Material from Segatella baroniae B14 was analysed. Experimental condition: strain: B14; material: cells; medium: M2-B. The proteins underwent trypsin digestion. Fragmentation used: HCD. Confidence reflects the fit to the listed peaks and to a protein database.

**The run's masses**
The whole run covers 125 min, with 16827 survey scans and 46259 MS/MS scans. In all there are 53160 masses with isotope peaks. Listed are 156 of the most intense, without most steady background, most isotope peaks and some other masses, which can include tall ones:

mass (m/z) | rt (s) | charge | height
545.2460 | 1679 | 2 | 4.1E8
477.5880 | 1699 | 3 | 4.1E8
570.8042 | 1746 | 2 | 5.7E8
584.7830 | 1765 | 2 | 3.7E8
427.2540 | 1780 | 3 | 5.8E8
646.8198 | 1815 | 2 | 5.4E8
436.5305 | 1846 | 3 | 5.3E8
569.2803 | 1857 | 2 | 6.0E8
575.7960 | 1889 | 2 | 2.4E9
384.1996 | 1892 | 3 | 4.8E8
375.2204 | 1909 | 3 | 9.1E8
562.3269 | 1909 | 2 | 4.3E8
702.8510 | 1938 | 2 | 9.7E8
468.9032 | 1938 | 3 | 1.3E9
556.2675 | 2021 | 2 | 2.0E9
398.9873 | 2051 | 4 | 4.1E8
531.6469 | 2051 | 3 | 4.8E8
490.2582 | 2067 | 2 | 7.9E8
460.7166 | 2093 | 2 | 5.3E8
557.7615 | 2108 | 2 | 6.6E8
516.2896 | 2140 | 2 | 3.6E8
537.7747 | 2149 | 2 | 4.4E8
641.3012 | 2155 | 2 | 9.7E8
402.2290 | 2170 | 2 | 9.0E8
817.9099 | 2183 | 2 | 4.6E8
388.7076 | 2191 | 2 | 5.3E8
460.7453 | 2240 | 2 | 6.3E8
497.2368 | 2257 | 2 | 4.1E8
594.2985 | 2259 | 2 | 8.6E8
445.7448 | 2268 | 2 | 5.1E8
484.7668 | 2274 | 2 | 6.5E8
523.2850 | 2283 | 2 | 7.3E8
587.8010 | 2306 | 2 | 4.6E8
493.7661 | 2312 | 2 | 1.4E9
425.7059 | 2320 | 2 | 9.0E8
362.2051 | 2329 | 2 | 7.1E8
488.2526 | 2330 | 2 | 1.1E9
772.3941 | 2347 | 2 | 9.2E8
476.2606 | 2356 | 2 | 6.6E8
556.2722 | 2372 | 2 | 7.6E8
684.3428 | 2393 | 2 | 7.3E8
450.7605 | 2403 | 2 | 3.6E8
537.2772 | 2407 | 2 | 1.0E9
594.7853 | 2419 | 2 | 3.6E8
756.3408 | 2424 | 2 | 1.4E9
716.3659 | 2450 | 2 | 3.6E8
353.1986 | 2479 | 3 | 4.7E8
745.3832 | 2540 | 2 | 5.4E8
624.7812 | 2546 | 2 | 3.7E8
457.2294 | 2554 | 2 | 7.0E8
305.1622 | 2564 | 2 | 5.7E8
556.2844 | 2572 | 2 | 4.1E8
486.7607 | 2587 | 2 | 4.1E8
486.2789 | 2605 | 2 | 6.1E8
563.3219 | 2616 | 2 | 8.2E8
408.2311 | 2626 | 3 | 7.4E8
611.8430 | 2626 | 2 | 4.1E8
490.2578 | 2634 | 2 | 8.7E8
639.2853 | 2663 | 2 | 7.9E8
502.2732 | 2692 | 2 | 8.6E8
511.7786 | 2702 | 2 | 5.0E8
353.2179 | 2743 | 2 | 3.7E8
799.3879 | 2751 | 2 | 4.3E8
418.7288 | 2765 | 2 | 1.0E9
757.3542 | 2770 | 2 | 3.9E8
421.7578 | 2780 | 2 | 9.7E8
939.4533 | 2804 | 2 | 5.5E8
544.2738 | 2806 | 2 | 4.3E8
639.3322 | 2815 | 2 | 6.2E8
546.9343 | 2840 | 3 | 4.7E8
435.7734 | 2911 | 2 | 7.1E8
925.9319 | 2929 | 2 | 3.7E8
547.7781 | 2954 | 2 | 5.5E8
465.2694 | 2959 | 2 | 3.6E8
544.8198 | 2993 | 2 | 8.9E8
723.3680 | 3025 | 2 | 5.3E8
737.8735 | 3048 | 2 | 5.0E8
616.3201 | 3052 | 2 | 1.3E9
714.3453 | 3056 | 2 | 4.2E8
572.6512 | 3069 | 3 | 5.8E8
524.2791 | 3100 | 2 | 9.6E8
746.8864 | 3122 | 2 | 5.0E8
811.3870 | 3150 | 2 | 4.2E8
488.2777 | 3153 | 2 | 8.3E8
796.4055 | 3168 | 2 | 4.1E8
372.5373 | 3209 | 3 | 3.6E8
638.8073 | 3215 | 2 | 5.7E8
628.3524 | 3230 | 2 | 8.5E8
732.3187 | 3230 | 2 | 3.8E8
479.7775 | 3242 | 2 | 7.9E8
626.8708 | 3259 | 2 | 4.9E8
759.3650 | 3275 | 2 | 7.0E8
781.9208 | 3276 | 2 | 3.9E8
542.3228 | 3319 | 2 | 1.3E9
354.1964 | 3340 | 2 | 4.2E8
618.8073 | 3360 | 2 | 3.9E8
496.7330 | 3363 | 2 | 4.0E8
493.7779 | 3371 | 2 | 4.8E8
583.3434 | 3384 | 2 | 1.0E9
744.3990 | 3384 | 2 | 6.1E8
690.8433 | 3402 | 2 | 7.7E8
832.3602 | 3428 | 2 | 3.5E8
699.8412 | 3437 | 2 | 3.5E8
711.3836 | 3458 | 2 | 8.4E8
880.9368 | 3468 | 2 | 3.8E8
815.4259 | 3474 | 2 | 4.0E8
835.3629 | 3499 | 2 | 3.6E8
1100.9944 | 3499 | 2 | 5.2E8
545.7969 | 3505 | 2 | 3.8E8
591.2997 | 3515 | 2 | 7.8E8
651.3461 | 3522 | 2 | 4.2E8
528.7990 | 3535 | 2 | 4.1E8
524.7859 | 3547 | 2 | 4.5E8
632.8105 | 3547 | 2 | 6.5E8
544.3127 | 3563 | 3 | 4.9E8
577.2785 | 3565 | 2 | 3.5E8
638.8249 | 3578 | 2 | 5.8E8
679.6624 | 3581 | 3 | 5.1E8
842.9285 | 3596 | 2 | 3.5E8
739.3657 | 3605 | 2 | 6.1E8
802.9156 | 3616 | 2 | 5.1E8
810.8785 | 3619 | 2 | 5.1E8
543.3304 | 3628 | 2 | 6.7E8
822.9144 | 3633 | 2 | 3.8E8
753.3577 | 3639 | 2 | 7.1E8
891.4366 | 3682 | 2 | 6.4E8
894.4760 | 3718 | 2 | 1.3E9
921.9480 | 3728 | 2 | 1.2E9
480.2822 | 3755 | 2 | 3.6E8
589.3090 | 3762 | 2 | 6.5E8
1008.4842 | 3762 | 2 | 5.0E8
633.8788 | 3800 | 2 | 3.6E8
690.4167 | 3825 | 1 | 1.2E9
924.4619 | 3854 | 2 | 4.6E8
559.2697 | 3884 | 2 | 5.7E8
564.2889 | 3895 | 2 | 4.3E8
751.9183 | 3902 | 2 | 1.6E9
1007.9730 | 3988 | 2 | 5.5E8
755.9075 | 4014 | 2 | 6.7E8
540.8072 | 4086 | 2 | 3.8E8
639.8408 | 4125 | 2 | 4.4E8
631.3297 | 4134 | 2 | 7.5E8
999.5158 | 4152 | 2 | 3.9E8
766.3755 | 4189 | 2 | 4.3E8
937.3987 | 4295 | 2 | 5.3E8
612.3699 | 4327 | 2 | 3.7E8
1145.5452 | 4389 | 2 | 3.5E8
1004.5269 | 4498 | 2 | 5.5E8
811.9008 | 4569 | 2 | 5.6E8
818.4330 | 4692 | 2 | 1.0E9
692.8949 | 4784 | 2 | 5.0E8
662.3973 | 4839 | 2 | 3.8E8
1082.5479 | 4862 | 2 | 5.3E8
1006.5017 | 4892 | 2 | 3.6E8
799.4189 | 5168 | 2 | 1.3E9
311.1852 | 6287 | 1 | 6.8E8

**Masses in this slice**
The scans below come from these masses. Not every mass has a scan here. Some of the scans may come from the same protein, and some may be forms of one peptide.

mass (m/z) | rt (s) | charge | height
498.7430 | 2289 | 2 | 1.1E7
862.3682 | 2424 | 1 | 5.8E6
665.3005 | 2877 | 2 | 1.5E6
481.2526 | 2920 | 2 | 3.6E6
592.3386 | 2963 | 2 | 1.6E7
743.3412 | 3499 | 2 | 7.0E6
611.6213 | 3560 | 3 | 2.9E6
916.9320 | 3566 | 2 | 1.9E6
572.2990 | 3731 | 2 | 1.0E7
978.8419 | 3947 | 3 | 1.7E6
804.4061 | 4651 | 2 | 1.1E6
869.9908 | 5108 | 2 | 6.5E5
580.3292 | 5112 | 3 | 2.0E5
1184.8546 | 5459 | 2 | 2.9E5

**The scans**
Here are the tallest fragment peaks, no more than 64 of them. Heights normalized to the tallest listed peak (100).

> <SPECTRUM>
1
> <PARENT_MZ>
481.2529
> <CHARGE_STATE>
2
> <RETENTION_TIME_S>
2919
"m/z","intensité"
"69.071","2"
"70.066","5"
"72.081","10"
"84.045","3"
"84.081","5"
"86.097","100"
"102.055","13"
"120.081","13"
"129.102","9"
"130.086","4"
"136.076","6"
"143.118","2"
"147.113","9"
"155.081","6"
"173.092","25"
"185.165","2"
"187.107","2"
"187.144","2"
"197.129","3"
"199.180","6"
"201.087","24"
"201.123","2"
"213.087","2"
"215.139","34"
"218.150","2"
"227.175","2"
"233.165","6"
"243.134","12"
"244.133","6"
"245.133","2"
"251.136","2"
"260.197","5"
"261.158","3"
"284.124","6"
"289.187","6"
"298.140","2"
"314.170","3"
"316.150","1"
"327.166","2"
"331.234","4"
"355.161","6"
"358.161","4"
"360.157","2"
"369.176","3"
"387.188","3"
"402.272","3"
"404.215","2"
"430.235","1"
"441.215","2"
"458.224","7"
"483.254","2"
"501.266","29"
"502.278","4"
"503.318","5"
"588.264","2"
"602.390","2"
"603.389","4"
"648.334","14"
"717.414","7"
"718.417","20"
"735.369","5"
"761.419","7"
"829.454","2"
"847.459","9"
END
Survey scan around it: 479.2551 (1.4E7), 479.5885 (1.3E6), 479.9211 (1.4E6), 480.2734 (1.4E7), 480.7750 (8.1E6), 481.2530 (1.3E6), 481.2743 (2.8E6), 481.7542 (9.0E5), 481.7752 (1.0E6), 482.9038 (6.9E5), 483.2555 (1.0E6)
Interpretation: AEIFPDAAK
Probability correct: 99%
Protein: Histidine--tRNA ligase (hisS, D8DTP8, Segatella baroniae)
Identified fragments: 70.066 P immonium; 84.045 E-H2O immonium; 84.081 K-NH3 immonium; 86.097 L/I immonium; 102.055 E immonium; 120.081 F immonium; 129.102 y1-H2O; 130.086 y1-NH3; 147.113 y1; 173.092 a2; 201.087 b2; 201.123 y2-NH3; 213.087 internal-PD; 218.150 y2; 233.165 internal-IF-CO; 251.136 y5 2+; 261.158 internal-IF; 284.124 internal-PDA; 289.187 y3; 314.170 b3; 355.161 internal-PDAA; 360.157 internal-FPD; 387.188 y4-NH3; 404.215 y4; 483.254 y5-H2O; 501.266 y5; 648.334 y6; 761.419 y7
Likely interfering peptide: LEDVTAAIK/2 at m/z 480.27, with 243.134 b2; 260.197 y2; 331.234 y3; 358.161 b3; 402.272 y4; 503.318 y5; 602.390 y6; 717.414 y7

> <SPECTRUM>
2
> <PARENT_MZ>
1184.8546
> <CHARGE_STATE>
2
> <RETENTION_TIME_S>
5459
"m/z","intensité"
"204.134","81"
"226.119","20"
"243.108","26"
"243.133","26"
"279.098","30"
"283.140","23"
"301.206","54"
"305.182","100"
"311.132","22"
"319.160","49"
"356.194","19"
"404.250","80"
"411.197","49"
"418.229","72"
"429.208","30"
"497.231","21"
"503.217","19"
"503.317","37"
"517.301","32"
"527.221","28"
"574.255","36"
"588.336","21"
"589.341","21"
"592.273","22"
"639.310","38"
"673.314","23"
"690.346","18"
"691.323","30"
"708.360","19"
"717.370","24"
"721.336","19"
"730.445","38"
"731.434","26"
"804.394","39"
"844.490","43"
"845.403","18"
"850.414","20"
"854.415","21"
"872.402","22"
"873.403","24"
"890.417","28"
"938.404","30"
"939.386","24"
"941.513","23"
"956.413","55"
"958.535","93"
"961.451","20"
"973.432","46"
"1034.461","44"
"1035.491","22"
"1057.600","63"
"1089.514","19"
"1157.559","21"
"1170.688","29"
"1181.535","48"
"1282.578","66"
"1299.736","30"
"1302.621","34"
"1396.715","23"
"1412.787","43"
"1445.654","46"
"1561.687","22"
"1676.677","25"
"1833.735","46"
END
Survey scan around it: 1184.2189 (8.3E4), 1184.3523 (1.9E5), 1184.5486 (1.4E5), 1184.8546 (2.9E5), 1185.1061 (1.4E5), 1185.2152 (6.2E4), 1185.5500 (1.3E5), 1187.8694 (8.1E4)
Interpretation: unknown

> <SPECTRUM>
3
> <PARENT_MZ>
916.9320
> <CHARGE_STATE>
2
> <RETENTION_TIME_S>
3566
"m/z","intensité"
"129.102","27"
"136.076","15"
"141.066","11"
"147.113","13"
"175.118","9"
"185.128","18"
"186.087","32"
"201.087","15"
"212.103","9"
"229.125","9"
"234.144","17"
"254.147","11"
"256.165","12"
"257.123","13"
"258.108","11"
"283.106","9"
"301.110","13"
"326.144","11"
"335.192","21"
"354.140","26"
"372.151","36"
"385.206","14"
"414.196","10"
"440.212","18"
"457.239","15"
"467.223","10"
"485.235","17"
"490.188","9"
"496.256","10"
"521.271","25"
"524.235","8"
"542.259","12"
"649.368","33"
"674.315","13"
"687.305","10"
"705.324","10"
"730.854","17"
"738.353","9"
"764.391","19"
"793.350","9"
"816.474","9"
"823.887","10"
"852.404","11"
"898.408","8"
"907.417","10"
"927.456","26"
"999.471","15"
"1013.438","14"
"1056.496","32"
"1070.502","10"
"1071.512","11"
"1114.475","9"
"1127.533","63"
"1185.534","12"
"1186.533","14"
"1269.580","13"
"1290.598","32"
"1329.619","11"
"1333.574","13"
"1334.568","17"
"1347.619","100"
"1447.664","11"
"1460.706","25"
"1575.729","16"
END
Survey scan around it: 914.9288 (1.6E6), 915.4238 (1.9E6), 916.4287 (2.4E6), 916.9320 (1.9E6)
Interpretation: GGAADLGYAEYDKWTSK picked at isotope +1
Probability correct: 99%
Protein: Uncharacterized protein (PBR_1091, D8E002, Segatella baroniae)
Identified fragments: 129.102 y1-H2O; 136.076 Y immonium; 147.113 y1; 186.087 b3; 201.087 internal-AE; 234.144 y2; 257.123 b4; 258.108 internal-AAD; 335.192 y3; 354.140 b5-H2O; 372.151 b5; 457.239 a6; 467.223 b6-H2O; 485.235 b6; 521.271 y4; 542.259 b7; 649.368 y5; 674.315 y11 2+; 687.305 b8-H2O; 705.324 b8; 730.854 y12 2+; 764.391 y6; 823.887 y14 2+; 907.417 precursor-H2O 2+; 927.456 y7; 1056.496 y8; 1127.533 y9; 1290.598 y10; 1329.619 y11-H2O; 1347.619 y11; 1460.706 y12; 1575.729 y13

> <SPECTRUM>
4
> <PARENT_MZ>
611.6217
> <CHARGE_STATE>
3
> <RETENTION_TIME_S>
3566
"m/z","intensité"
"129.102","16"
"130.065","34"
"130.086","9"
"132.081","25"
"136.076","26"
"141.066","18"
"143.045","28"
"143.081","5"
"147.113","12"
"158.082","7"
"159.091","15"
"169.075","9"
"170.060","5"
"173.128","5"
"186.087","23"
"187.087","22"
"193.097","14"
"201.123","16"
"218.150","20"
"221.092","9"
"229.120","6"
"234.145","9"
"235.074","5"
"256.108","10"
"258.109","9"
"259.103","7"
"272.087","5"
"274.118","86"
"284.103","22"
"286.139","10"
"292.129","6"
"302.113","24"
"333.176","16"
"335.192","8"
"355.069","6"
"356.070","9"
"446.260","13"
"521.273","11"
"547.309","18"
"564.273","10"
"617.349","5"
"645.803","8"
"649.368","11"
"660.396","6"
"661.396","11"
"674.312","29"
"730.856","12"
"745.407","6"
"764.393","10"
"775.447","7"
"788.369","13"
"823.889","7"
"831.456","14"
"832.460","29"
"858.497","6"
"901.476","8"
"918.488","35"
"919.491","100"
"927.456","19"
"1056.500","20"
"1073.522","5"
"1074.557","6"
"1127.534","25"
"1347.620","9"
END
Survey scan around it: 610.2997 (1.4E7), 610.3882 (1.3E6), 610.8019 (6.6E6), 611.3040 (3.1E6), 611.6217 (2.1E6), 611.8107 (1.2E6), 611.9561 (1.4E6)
Interpretation: GGAADLGYAEYDKWTSK picked at isotope +1
Probability correct: 99%
Protein: Uncharacterized protein (PBR_1091, D8E002, Segatella baroniae)
Identified fragments: 129.102 y1-H2O; 130.086 y1-NH3; 136.076 Y immonium; 147.113 y1; 159.091 W immonium; 186.087 b3; 234.145 y2; 258.109 internal-AAD; 286.139 internal-DLG; 292.129 internal-GYA; 335.192 y3; 521.273 y4; 564.273 y9 2+; 645.803 y10 2+; 649.368 y5; 674.312 y11 2+; 730.856 y12 2+; 764.393 y6; 788.369 y13 2+; 823.889 y14 2+; 927.456 y7; 1056.500 y8; 1127.534 y9; 1347.620 y11

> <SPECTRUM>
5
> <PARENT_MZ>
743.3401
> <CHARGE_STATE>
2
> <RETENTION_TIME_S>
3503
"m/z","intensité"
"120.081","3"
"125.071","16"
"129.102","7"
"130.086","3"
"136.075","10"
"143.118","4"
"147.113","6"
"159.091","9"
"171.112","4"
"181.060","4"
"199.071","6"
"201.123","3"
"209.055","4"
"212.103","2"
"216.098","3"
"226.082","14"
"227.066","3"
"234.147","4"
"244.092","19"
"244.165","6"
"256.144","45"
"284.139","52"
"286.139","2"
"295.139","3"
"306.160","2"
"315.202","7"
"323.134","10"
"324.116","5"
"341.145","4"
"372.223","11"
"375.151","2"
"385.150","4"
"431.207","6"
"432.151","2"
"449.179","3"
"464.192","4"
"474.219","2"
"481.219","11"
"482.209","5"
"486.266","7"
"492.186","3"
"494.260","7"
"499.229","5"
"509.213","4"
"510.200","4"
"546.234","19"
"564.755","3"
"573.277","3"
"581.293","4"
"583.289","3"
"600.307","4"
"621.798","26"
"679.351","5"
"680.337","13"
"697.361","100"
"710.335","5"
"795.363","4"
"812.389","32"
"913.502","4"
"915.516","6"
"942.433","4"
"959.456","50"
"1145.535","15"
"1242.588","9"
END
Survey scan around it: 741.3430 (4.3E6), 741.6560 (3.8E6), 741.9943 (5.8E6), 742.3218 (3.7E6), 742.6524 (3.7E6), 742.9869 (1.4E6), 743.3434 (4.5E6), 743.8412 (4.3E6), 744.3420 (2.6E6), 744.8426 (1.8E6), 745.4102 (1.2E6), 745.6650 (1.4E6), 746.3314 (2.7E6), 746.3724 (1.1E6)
Interpretation: ENPWFDPNNGPAK
Probability correct: 99%
Protein: Uncharacterized protein (PBR_1091, D8E002, Segatella baroniae)
Identified fragments: 120.081 F immonium; 129.102 y1-H2O; 130.086 y1-NH3; 147.113 y1; 159.091 W immonium; 201.123 y2-NH3; 212.103 internal-NP; 216.098 a2; 226.082 b2-H2O; 227.066 b2-NH3; 244.092 b2; 256.144 internal-PW-CO; 284.139 internal-PW; 315.202 y3; 323.134 b3-H2O; 324.116 b3-NH3; 341.145 b3; 372.223 y4; 431.207 internal-PWF; 449.179 internal-WFD; 486.266 y5; 509.213 b4-H2O; 510.200 b4-NH3; 546.234 internal-PWFD; 564.755 y10-NH3 2+; 573.277 y10 2+; 600.307 y6; 621.798 y11 2+; 680.337 y7-NH3; 697.361 y7; 795.363 y8-NH3; 812.389 y8; 942.433 y9-NH3; 959.456 y9; 1145.535 y10; 1242.588 y11

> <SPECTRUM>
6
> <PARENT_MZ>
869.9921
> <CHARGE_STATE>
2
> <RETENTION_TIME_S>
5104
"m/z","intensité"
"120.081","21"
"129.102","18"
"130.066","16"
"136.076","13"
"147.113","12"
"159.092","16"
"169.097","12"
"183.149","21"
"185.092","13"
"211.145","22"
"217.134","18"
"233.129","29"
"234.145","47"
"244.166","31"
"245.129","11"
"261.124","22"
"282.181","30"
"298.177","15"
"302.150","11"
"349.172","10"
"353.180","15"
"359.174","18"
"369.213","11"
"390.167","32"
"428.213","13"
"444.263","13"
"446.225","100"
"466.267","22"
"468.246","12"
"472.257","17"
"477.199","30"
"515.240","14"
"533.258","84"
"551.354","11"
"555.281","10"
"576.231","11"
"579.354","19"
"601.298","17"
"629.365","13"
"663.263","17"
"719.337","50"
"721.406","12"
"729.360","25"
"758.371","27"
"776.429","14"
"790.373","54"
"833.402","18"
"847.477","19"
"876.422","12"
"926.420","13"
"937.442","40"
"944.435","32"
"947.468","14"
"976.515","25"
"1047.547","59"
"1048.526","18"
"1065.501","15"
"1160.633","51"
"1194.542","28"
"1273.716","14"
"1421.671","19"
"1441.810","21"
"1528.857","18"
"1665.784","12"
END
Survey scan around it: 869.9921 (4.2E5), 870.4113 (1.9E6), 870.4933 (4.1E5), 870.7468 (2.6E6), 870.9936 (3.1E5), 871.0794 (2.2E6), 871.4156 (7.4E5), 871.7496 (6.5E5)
Interpretation: IPSPAIIAEAFGSIQPK
Probability correct: 99%
Protein: Putative long-chain-fatty-acid--CoA ligase (PBR_2576, D8DYT1, Segatella baroniae)
Identified fragments: 120.081 F immonium; 129.102 y1-H2O; 147.113 y1; 183.149 a2; 211.145 b2; 244.166 y2; 282.181 internal-PAI; 298.177 b3; 353.180 internal-PSPA; 369.213 internal-SPAI; 466.267 b5; 551.354 a6; 579.354 b6; 629.365 y6; 721.406 y14 2+; 776.429 y7; 847.477 y8; 976.515 y9; 1047.547 y10; 1160.633 y11; 1273.716 y12; 1441.810 y14
Likely interfering peptide: GEPYESPLAPFGGIEQFAWSPDSK/3 at m/z 870.41, with 234.145 y2; 349.172 y3; 446.225 y4; 533.258 y5; 576.231 b5; 663.263 b6; 719.337 y6; 790.373 y7; 937.442 y8; 944.435 b9; 1065.501 y9; 1194.542 y10; 1421.671 y13; 1665.784 y15

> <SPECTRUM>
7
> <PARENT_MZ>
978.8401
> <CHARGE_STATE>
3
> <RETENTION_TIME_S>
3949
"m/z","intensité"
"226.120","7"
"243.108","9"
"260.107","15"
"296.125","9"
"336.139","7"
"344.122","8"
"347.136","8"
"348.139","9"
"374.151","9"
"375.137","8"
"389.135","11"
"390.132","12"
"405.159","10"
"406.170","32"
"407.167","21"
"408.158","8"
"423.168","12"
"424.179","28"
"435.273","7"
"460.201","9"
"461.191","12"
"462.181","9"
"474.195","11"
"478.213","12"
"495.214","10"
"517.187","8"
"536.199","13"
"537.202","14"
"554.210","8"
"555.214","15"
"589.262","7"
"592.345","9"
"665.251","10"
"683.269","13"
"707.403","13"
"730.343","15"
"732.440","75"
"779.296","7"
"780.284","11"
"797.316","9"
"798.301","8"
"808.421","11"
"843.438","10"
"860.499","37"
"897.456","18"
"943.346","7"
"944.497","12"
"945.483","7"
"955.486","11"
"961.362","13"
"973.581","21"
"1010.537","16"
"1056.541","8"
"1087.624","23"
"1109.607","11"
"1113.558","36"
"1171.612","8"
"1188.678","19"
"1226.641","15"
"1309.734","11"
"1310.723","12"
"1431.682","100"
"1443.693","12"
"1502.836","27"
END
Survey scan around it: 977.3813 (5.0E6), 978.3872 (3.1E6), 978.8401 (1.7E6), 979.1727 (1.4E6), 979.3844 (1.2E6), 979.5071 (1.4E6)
Interpretation: no confident match

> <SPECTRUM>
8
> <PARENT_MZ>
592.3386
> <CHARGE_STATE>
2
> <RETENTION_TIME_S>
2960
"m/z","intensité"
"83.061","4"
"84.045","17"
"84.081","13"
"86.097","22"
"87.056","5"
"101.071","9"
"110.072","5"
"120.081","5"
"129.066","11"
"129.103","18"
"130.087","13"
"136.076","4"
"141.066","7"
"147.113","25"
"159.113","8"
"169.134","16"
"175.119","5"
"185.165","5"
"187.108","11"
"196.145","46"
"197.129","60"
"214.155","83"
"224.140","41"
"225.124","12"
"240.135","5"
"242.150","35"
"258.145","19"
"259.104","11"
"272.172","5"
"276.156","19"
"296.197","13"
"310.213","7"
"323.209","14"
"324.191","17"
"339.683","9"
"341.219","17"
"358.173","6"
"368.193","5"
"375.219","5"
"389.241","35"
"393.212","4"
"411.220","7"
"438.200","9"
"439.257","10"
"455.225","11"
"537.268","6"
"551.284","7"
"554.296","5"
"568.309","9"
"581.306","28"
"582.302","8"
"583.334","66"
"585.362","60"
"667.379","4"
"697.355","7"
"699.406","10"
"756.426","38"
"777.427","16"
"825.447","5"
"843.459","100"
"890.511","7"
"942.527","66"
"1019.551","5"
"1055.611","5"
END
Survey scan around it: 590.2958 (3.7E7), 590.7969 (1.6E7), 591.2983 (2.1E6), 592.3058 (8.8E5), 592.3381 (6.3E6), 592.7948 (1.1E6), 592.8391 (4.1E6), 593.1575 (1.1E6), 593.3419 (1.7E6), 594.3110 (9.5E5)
Interpretation: QLVSGNPVLEK
Probability correct: 99%
Protein: Uncharacterized protein (PBR_1091, D8E002, Segatella baroniae)
Identified fragments: 84.045 E-H2O immonium; 84.081 K-NH3 immonium; 86.097 L/I immonium; 87.056 N immonium; 101.071 a1; 129.103 y1-H2O; 130.087 y1-NH3; 147.113 y1; 159.113 internal-VS-CO; 169.134 internal-PV-CO; 187.108 internal-VS; 197.129 internal-PV; 214.155 a2; 224.140 b2-H2O; 225.124 b2-NH3; 242.150 b2; 258.145 y2-H2O; 259.104 internal-SGN; 276.156 y2; 310.213 internal-PVL; 323.209 b3-H2O; 324.191 b3-NH3; 341.219 b3; 358.173 internal-VSGN; 368.193 internal-GNPV; 389.241 y3; 411.220 b4-NH3; 439.257 internal-PVLE; 581.306 b6-H2O; 583.334 precursor-H2O 2+; 585.362 y5; 699.406 y6; 756.426 y7; 777.427 b8-H2O; 825.447 y8-H2O; 843.459 y8; 890.511 b9-H2O; 942.527 y9; 1019.551 b10-H2O; 1055.611 y10

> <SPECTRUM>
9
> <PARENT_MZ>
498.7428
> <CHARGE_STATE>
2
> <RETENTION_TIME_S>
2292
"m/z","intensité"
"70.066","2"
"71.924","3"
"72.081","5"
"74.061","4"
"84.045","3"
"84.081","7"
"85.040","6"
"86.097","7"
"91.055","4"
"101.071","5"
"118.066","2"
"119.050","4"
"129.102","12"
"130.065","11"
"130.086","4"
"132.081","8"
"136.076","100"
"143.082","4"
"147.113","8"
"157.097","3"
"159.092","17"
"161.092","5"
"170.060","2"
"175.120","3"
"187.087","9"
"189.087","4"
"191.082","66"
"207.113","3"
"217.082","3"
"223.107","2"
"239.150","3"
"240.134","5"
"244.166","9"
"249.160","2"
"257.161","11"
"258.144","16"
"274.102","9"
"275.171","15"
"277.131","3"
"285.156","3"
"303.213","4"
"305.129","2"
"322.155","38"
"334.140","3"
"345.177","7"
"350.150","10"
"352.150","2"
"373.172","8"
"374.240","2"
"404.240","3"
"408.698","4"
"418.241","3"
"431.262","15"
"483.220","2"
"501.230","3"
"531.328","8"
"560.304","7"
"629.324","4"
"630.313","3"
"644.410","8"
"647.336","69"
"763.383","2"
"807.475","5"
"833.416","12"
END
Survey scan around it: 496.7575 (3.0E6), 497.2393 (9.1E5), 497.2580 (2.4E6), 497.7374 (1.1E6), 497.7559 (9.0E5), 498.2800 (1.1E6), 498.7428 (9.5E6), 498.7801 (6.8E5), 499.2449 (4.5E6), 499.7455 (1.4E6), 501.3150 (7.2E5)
Interpretation: YWSEGVQK
Probability correct: 99%
Protein: Uncharacterized protein (PBR_1091, D8E002, Segatella baroniae)
Identified fragments: 72.081 V immonium; 84.045 E-H2O immonium; 84.081 K-NH3 immonium; 101.071 Q immonium; 129.102 y1-H2O; 130.086 y1-NH3; 136.076 Y immonium; 147.113 y1; 157.097 internal-GV; 159.092 W immonium; 189.087 internal-SE-CO; 217.082 internal-SE; 257.161 y2-H2O; 258.144 y2-NH3; 274.102 internal-SEG; 275.171 y2; 285.156 internal-GVQ; 322.155 a2; 350.150 b2; 373.172 internal-SEGV; 374.240 y3; 408.698 y7-NH3 2+; 431.262 y4; 560.304 y5; 629.324 y6-H2O; 630.313 y6-NH3; 647.336 y6; 833.416 y7

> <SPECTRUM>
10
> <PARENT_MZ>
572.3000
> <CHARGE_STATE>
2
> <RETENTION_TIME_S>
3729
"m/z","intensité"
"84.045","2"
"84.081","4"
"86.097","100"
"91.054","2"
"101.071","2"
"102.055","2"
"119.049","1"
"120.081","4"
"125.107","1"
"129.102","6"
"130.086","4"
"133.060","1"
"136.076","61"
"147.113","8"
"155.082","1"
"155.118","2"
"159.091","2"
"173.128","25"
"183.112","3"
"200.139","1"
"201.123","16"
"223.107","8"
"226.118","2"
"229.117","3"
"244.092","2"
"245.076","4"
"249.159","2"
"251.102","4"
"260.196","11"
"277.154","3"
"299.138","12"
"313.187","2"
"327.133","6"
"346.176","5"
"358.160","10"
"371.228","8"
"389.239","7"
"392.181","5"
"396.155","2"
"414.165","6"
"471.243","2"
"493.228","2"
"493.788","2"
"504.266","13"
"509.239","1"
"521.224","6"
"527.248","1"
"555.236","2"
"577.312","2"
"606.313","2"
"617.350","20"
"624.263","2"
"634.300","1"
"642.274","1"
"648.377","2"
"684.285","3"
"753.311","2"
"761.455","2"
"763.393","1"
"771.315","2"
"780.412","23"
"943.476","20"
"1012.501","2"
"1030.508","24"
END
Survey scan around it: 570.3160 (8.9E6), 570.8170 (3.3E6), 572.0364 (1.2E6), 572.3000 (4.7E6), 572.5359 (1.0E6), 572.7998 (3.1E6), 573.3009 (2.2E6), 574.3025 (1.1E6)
Interpretation: ISYYLDELK
Probability correct: 99%
Protein: Uncharacterized protein (PBR_1091, D8E002, Segatella baroniae)
Identified fragments: 84.045 E-H2O immonium; 84.081 K-NH3 immonium; 86.097 L/I immonium; 102.055 E immonium; 129.102 y1-H2O; 130.086 y1-NH3; 136.076 Y immonium; 147.113 y1; 173.128 a2; 183.112 b2-H2O; 201.123 b2; 223.107 internal-SY-CO; 229.117 internal-LD; 245.076 internal-DE; 249.159 internal-YL-CO; 251.102 internal-SY; 260.196 y2; 277.154 internal-YL; 299.138 internal-YY-CO; 327.133 internal-YY; 346.176 b3-H2O; 358.160 internal-LDE; 371.228 y3-H2O; 389.239 y3; 392.181 internal-YLD; 396.155 internal-SYY-H2O; 414.165 internal-SYY; 471.243 internal-LDEL; 504.266 y4; 509.239 b4-H2O; 521.224 internal-YLDE; 527.248 b4; 617.350 y5; 763.393 y6-NH3; 780.412 y6; 943.476 y7; 1012.501 y8-H2O; 1030.508 y8

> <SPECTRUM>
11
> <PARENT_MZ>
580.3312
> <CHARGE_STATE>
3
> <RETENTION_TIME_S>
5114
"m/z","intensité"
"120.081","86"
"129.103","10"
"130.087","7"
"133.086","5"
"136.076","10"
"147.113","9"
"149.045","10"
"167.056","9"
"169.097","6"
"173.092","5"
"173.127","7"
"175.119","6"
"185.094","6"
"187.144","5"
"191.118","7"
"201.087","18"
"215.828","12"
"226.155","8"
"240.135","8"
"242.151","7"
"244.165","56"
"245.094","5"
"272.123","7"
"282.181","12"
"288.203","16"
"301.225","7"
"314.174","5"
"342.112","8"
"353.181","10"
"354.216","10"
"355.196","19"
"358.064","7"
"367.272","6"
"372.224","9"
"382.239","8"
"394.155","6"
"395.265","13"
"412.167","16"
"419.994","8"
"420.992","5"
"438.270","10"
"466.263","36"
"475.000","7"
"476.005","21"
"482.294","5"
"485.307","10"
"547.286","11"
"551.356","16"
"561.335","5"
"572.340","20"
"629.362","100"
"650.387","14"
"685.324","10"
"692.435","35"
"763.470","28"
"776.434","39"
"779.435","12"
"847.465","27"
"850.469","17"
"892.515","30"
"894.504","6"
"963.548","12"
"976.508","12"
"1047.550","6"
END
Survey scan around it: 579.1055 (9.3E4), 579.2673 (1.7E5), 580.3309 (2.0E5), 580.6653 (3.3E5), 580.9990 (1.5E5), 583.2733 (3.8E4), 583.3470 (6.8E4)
The same neutral mass as scan 6, at another charge and at about the same time. Shared peaks include scan 6's b5, y1, y2, y6, y7, y8, y9 and y10.
Interpretation: IPSPAIIAEAFGSIQPK
Probability correct: 99%
Protein: Putative long-chain-fatty-acid--CoA ligase (PBR_2576, D8DYT1, Segatella baroniae)
Identified fragments: 120.081 F immonium; 129.103 y1-H2O; 130.087 y1-NH3; 147.113 y1; 169.097 internal-PA; 173.092 internal-AE-CO; 185.094 internal-PS; 201.087 internal-AE; 226.155 y2-H2O; 242.151 internal-IQ; 244.165 y2; 272.123 internal-AEA; 282.181 internal-PAI; 314.174 internal-IAE; 353.181 internal-PSPA; 354.216 y3-H2O; 355.196 y3-NH3; 372.224 y3; 395.265 internal-PAII; 438.270 a5; 466.263 b5; 485.307 y4; 561.335 b6-H2O; 572.340 y5; 629.362 y6; 692.435 b7; 763.470 b8; 776.434 y7; 847.465 y8; 892.515 b9; 963.548 b10; 976.508 y9; 1047.550 y10

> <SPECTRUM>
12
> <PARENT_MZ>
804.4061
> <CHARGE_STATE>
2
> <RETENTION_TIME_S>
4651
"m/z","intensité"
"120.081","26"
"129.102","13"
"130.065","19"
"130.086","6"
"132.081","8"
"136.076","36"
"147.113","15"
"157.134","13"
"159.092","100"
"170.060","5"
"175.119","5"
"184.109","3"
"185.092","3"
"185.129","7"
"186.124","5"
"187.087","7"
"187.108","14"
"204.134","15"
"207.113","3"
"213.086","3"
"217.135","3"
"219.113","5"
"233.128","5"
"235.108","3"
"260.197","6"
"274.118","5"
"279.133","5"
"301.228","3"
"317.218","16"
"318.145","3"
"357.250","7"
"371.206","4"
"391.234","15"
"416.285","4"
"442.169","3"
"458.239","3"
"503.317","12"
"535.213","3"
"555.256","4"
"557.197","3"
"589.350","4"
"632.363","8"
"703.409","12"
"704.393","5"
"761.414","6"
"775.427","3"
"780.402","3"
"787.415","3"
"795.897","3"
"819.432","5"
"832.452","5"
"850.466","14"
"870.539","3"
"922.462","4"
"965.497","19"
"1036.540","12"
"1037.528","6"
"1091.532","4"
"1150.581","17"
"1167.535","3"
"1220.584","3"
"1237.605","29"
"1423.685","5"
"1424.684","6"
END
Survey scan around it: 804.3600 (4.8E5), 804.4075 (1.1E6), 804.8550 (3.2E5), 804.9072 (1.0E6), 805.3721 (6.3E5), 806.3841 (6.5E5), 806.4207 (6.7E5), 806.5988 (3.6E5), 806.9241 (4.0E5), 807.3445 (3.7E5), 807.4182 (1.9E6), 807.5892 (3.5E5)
Interpretation: ALWSNADFAESVLGK
Probability correct: 99%
Protein: Putative long-chain-fatty-acid--CoA ligase (PBR_2576, D8DYT1, Segatella baroniae)
Identified fragments: 120.081 F immonium; 129.102 y1-H2O; 130.086 y1-NH3; 147.113 y1; 157.134 a2; 159.092 W immonium; 185.129 b2; 186.124 y2-H2O; 187.108 y2-NH3; 204.134 y2; 219.113 internal-FA; 274.118 internal-WS; 317.218 y3; 371.206 b3; 416.285 y4; 458.239 b4; 503.317 y5; 555.256 b5-NH3; 632.363 y6; 703.409 y7; 795.897 precursor-NH3 2+; 832.452 y8-H2O; 850.466 y8; 965.497 y9; 1036.540 y10; 1150.581 y11; 1220.584 y12-NH3; 1237.605 y12; 1423.685 y13; 1424.684 y13 iso1

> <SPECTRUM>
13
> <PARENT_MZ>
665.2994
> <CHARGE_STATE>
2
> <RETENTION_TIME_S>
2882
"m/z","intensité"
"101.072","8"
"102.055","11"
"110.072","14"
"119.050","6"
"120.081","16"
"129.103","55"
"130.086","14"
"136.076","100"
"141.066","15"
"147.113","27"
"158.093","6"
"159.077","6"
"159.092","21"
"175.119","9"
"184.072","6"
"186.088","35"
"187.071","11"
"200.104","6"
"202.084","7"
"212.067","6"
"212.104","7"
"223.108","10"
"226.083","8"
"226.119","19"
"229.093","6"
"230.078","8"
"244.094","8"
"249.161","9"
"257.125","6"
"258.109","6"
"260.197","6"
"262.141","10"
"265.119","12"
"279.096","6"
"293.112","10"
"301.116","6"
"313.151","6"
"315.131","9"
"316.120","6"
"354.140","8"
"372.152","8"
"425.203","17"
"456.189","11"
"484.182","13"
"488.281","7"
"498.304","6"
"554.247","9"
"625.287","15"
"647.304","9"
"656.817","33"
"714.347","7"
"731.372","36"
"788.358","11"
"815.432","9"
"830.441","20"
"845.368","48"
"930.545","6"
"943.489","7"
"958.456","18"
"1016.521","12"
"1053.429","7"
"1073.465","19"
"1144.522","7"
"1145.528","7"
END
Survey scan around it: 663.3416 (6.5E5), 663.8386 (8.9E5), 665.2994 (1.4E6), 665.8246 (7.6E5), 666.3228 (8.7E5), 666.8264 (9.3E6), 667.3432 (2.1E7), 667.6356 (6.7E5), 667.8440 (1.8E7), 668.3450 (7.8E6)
Interpretation: GGAADLGYAEYDK
Probability correct: 99%
Protein: Uncharacterized protein (PBR_1091, D8E002, Segatella baroniae)
Identified fragments: 102.055 E immonium; 129.103 y1-H2O; 130.086 y1-NH3; 136.076 Y immonium; 147.113 y1; 158.093 a3; 159.077 internal-AD-CO; 186.088 b3; 187.071 internal-AD; 200.104 internal-GAA; 257.125 b4; 258.109 internal-AAD; 262.141 y2; 265.119 internal-EY-CO; 279.096 internal-YD; 293.112 internal-EY; 315.131 internal-GAAD; 354.140 b5-H2O; 372.152 b5; 425.203 y3; 554.247 y4; 625.287 y5; 788.358 y6; 845.368 y7; 958.456 y8; 1144.522 y10; 1145.528 y10 iso1

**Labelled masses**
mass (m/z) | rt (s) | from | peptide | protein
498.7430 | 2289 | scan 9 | YWSEGVQK | Uncharacterized protein (D8E002)
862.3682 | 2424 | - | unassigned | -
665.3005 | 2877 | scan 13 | GGAADLGYAEYDK | Uncharacterized protein (D8E002)
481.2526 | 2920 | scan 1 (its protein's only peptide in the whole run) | AEIFPDAAK | hisS (rests on one peptide)
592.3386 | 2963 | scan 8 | QLVSGNPVLEK | Uncharacterized protein (D8E002)
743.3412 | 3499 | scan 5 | ENPWFDPNNGPAK | Uncharacterized protein (D8E002)
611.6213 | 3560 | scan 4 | GGAADLGYAEYDKWTSK picked at isotope +1 | Uncharacterized protein (D8E002)
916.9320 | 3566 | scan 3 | GGAADLGYAEYDKWTSK picked at isotope +1 | Uncharacterized protein (D8E002)
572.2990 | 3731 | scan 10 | ISYYLDELK | Uncharacterized protein (D8E002)
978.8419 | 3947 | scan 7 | unassigned | -
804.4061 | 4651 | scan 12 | ALWSNADFAESVLGK | Putative long-chain-fatty-acid--CoA ligase (D8DYT1)
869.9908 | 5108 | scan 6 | IPSPAIIAEAFGSIQPK | Putative long-chain-fatty-acid--CoA ligase (D8DYT1)
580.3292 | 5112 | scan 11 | IPSPAIIAEAFGSIQPK | Putative long-chain-fatty-acid--CoA ligase (D8DYT1)
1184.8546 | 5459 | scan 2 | unassigned | -

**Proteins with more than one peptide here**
- Scans 3, 4, 5, 8, 9, 10 and 13: 6 peptides of Uncharacterized protein (PBR_1091, D8E002, Segatella baroniae). These scans cover residues 89-96, 174-190, 234-257 and 307-315 of its 315 residues.
- Scans 6, 11 and 12: 2 peptides of Putative long-chain-fatty-acid--CoA ligase (PBR_2576, D8DYT1, Segatella baroniae). These scans cover residues 203-217 and 257-273 of its 556 residues.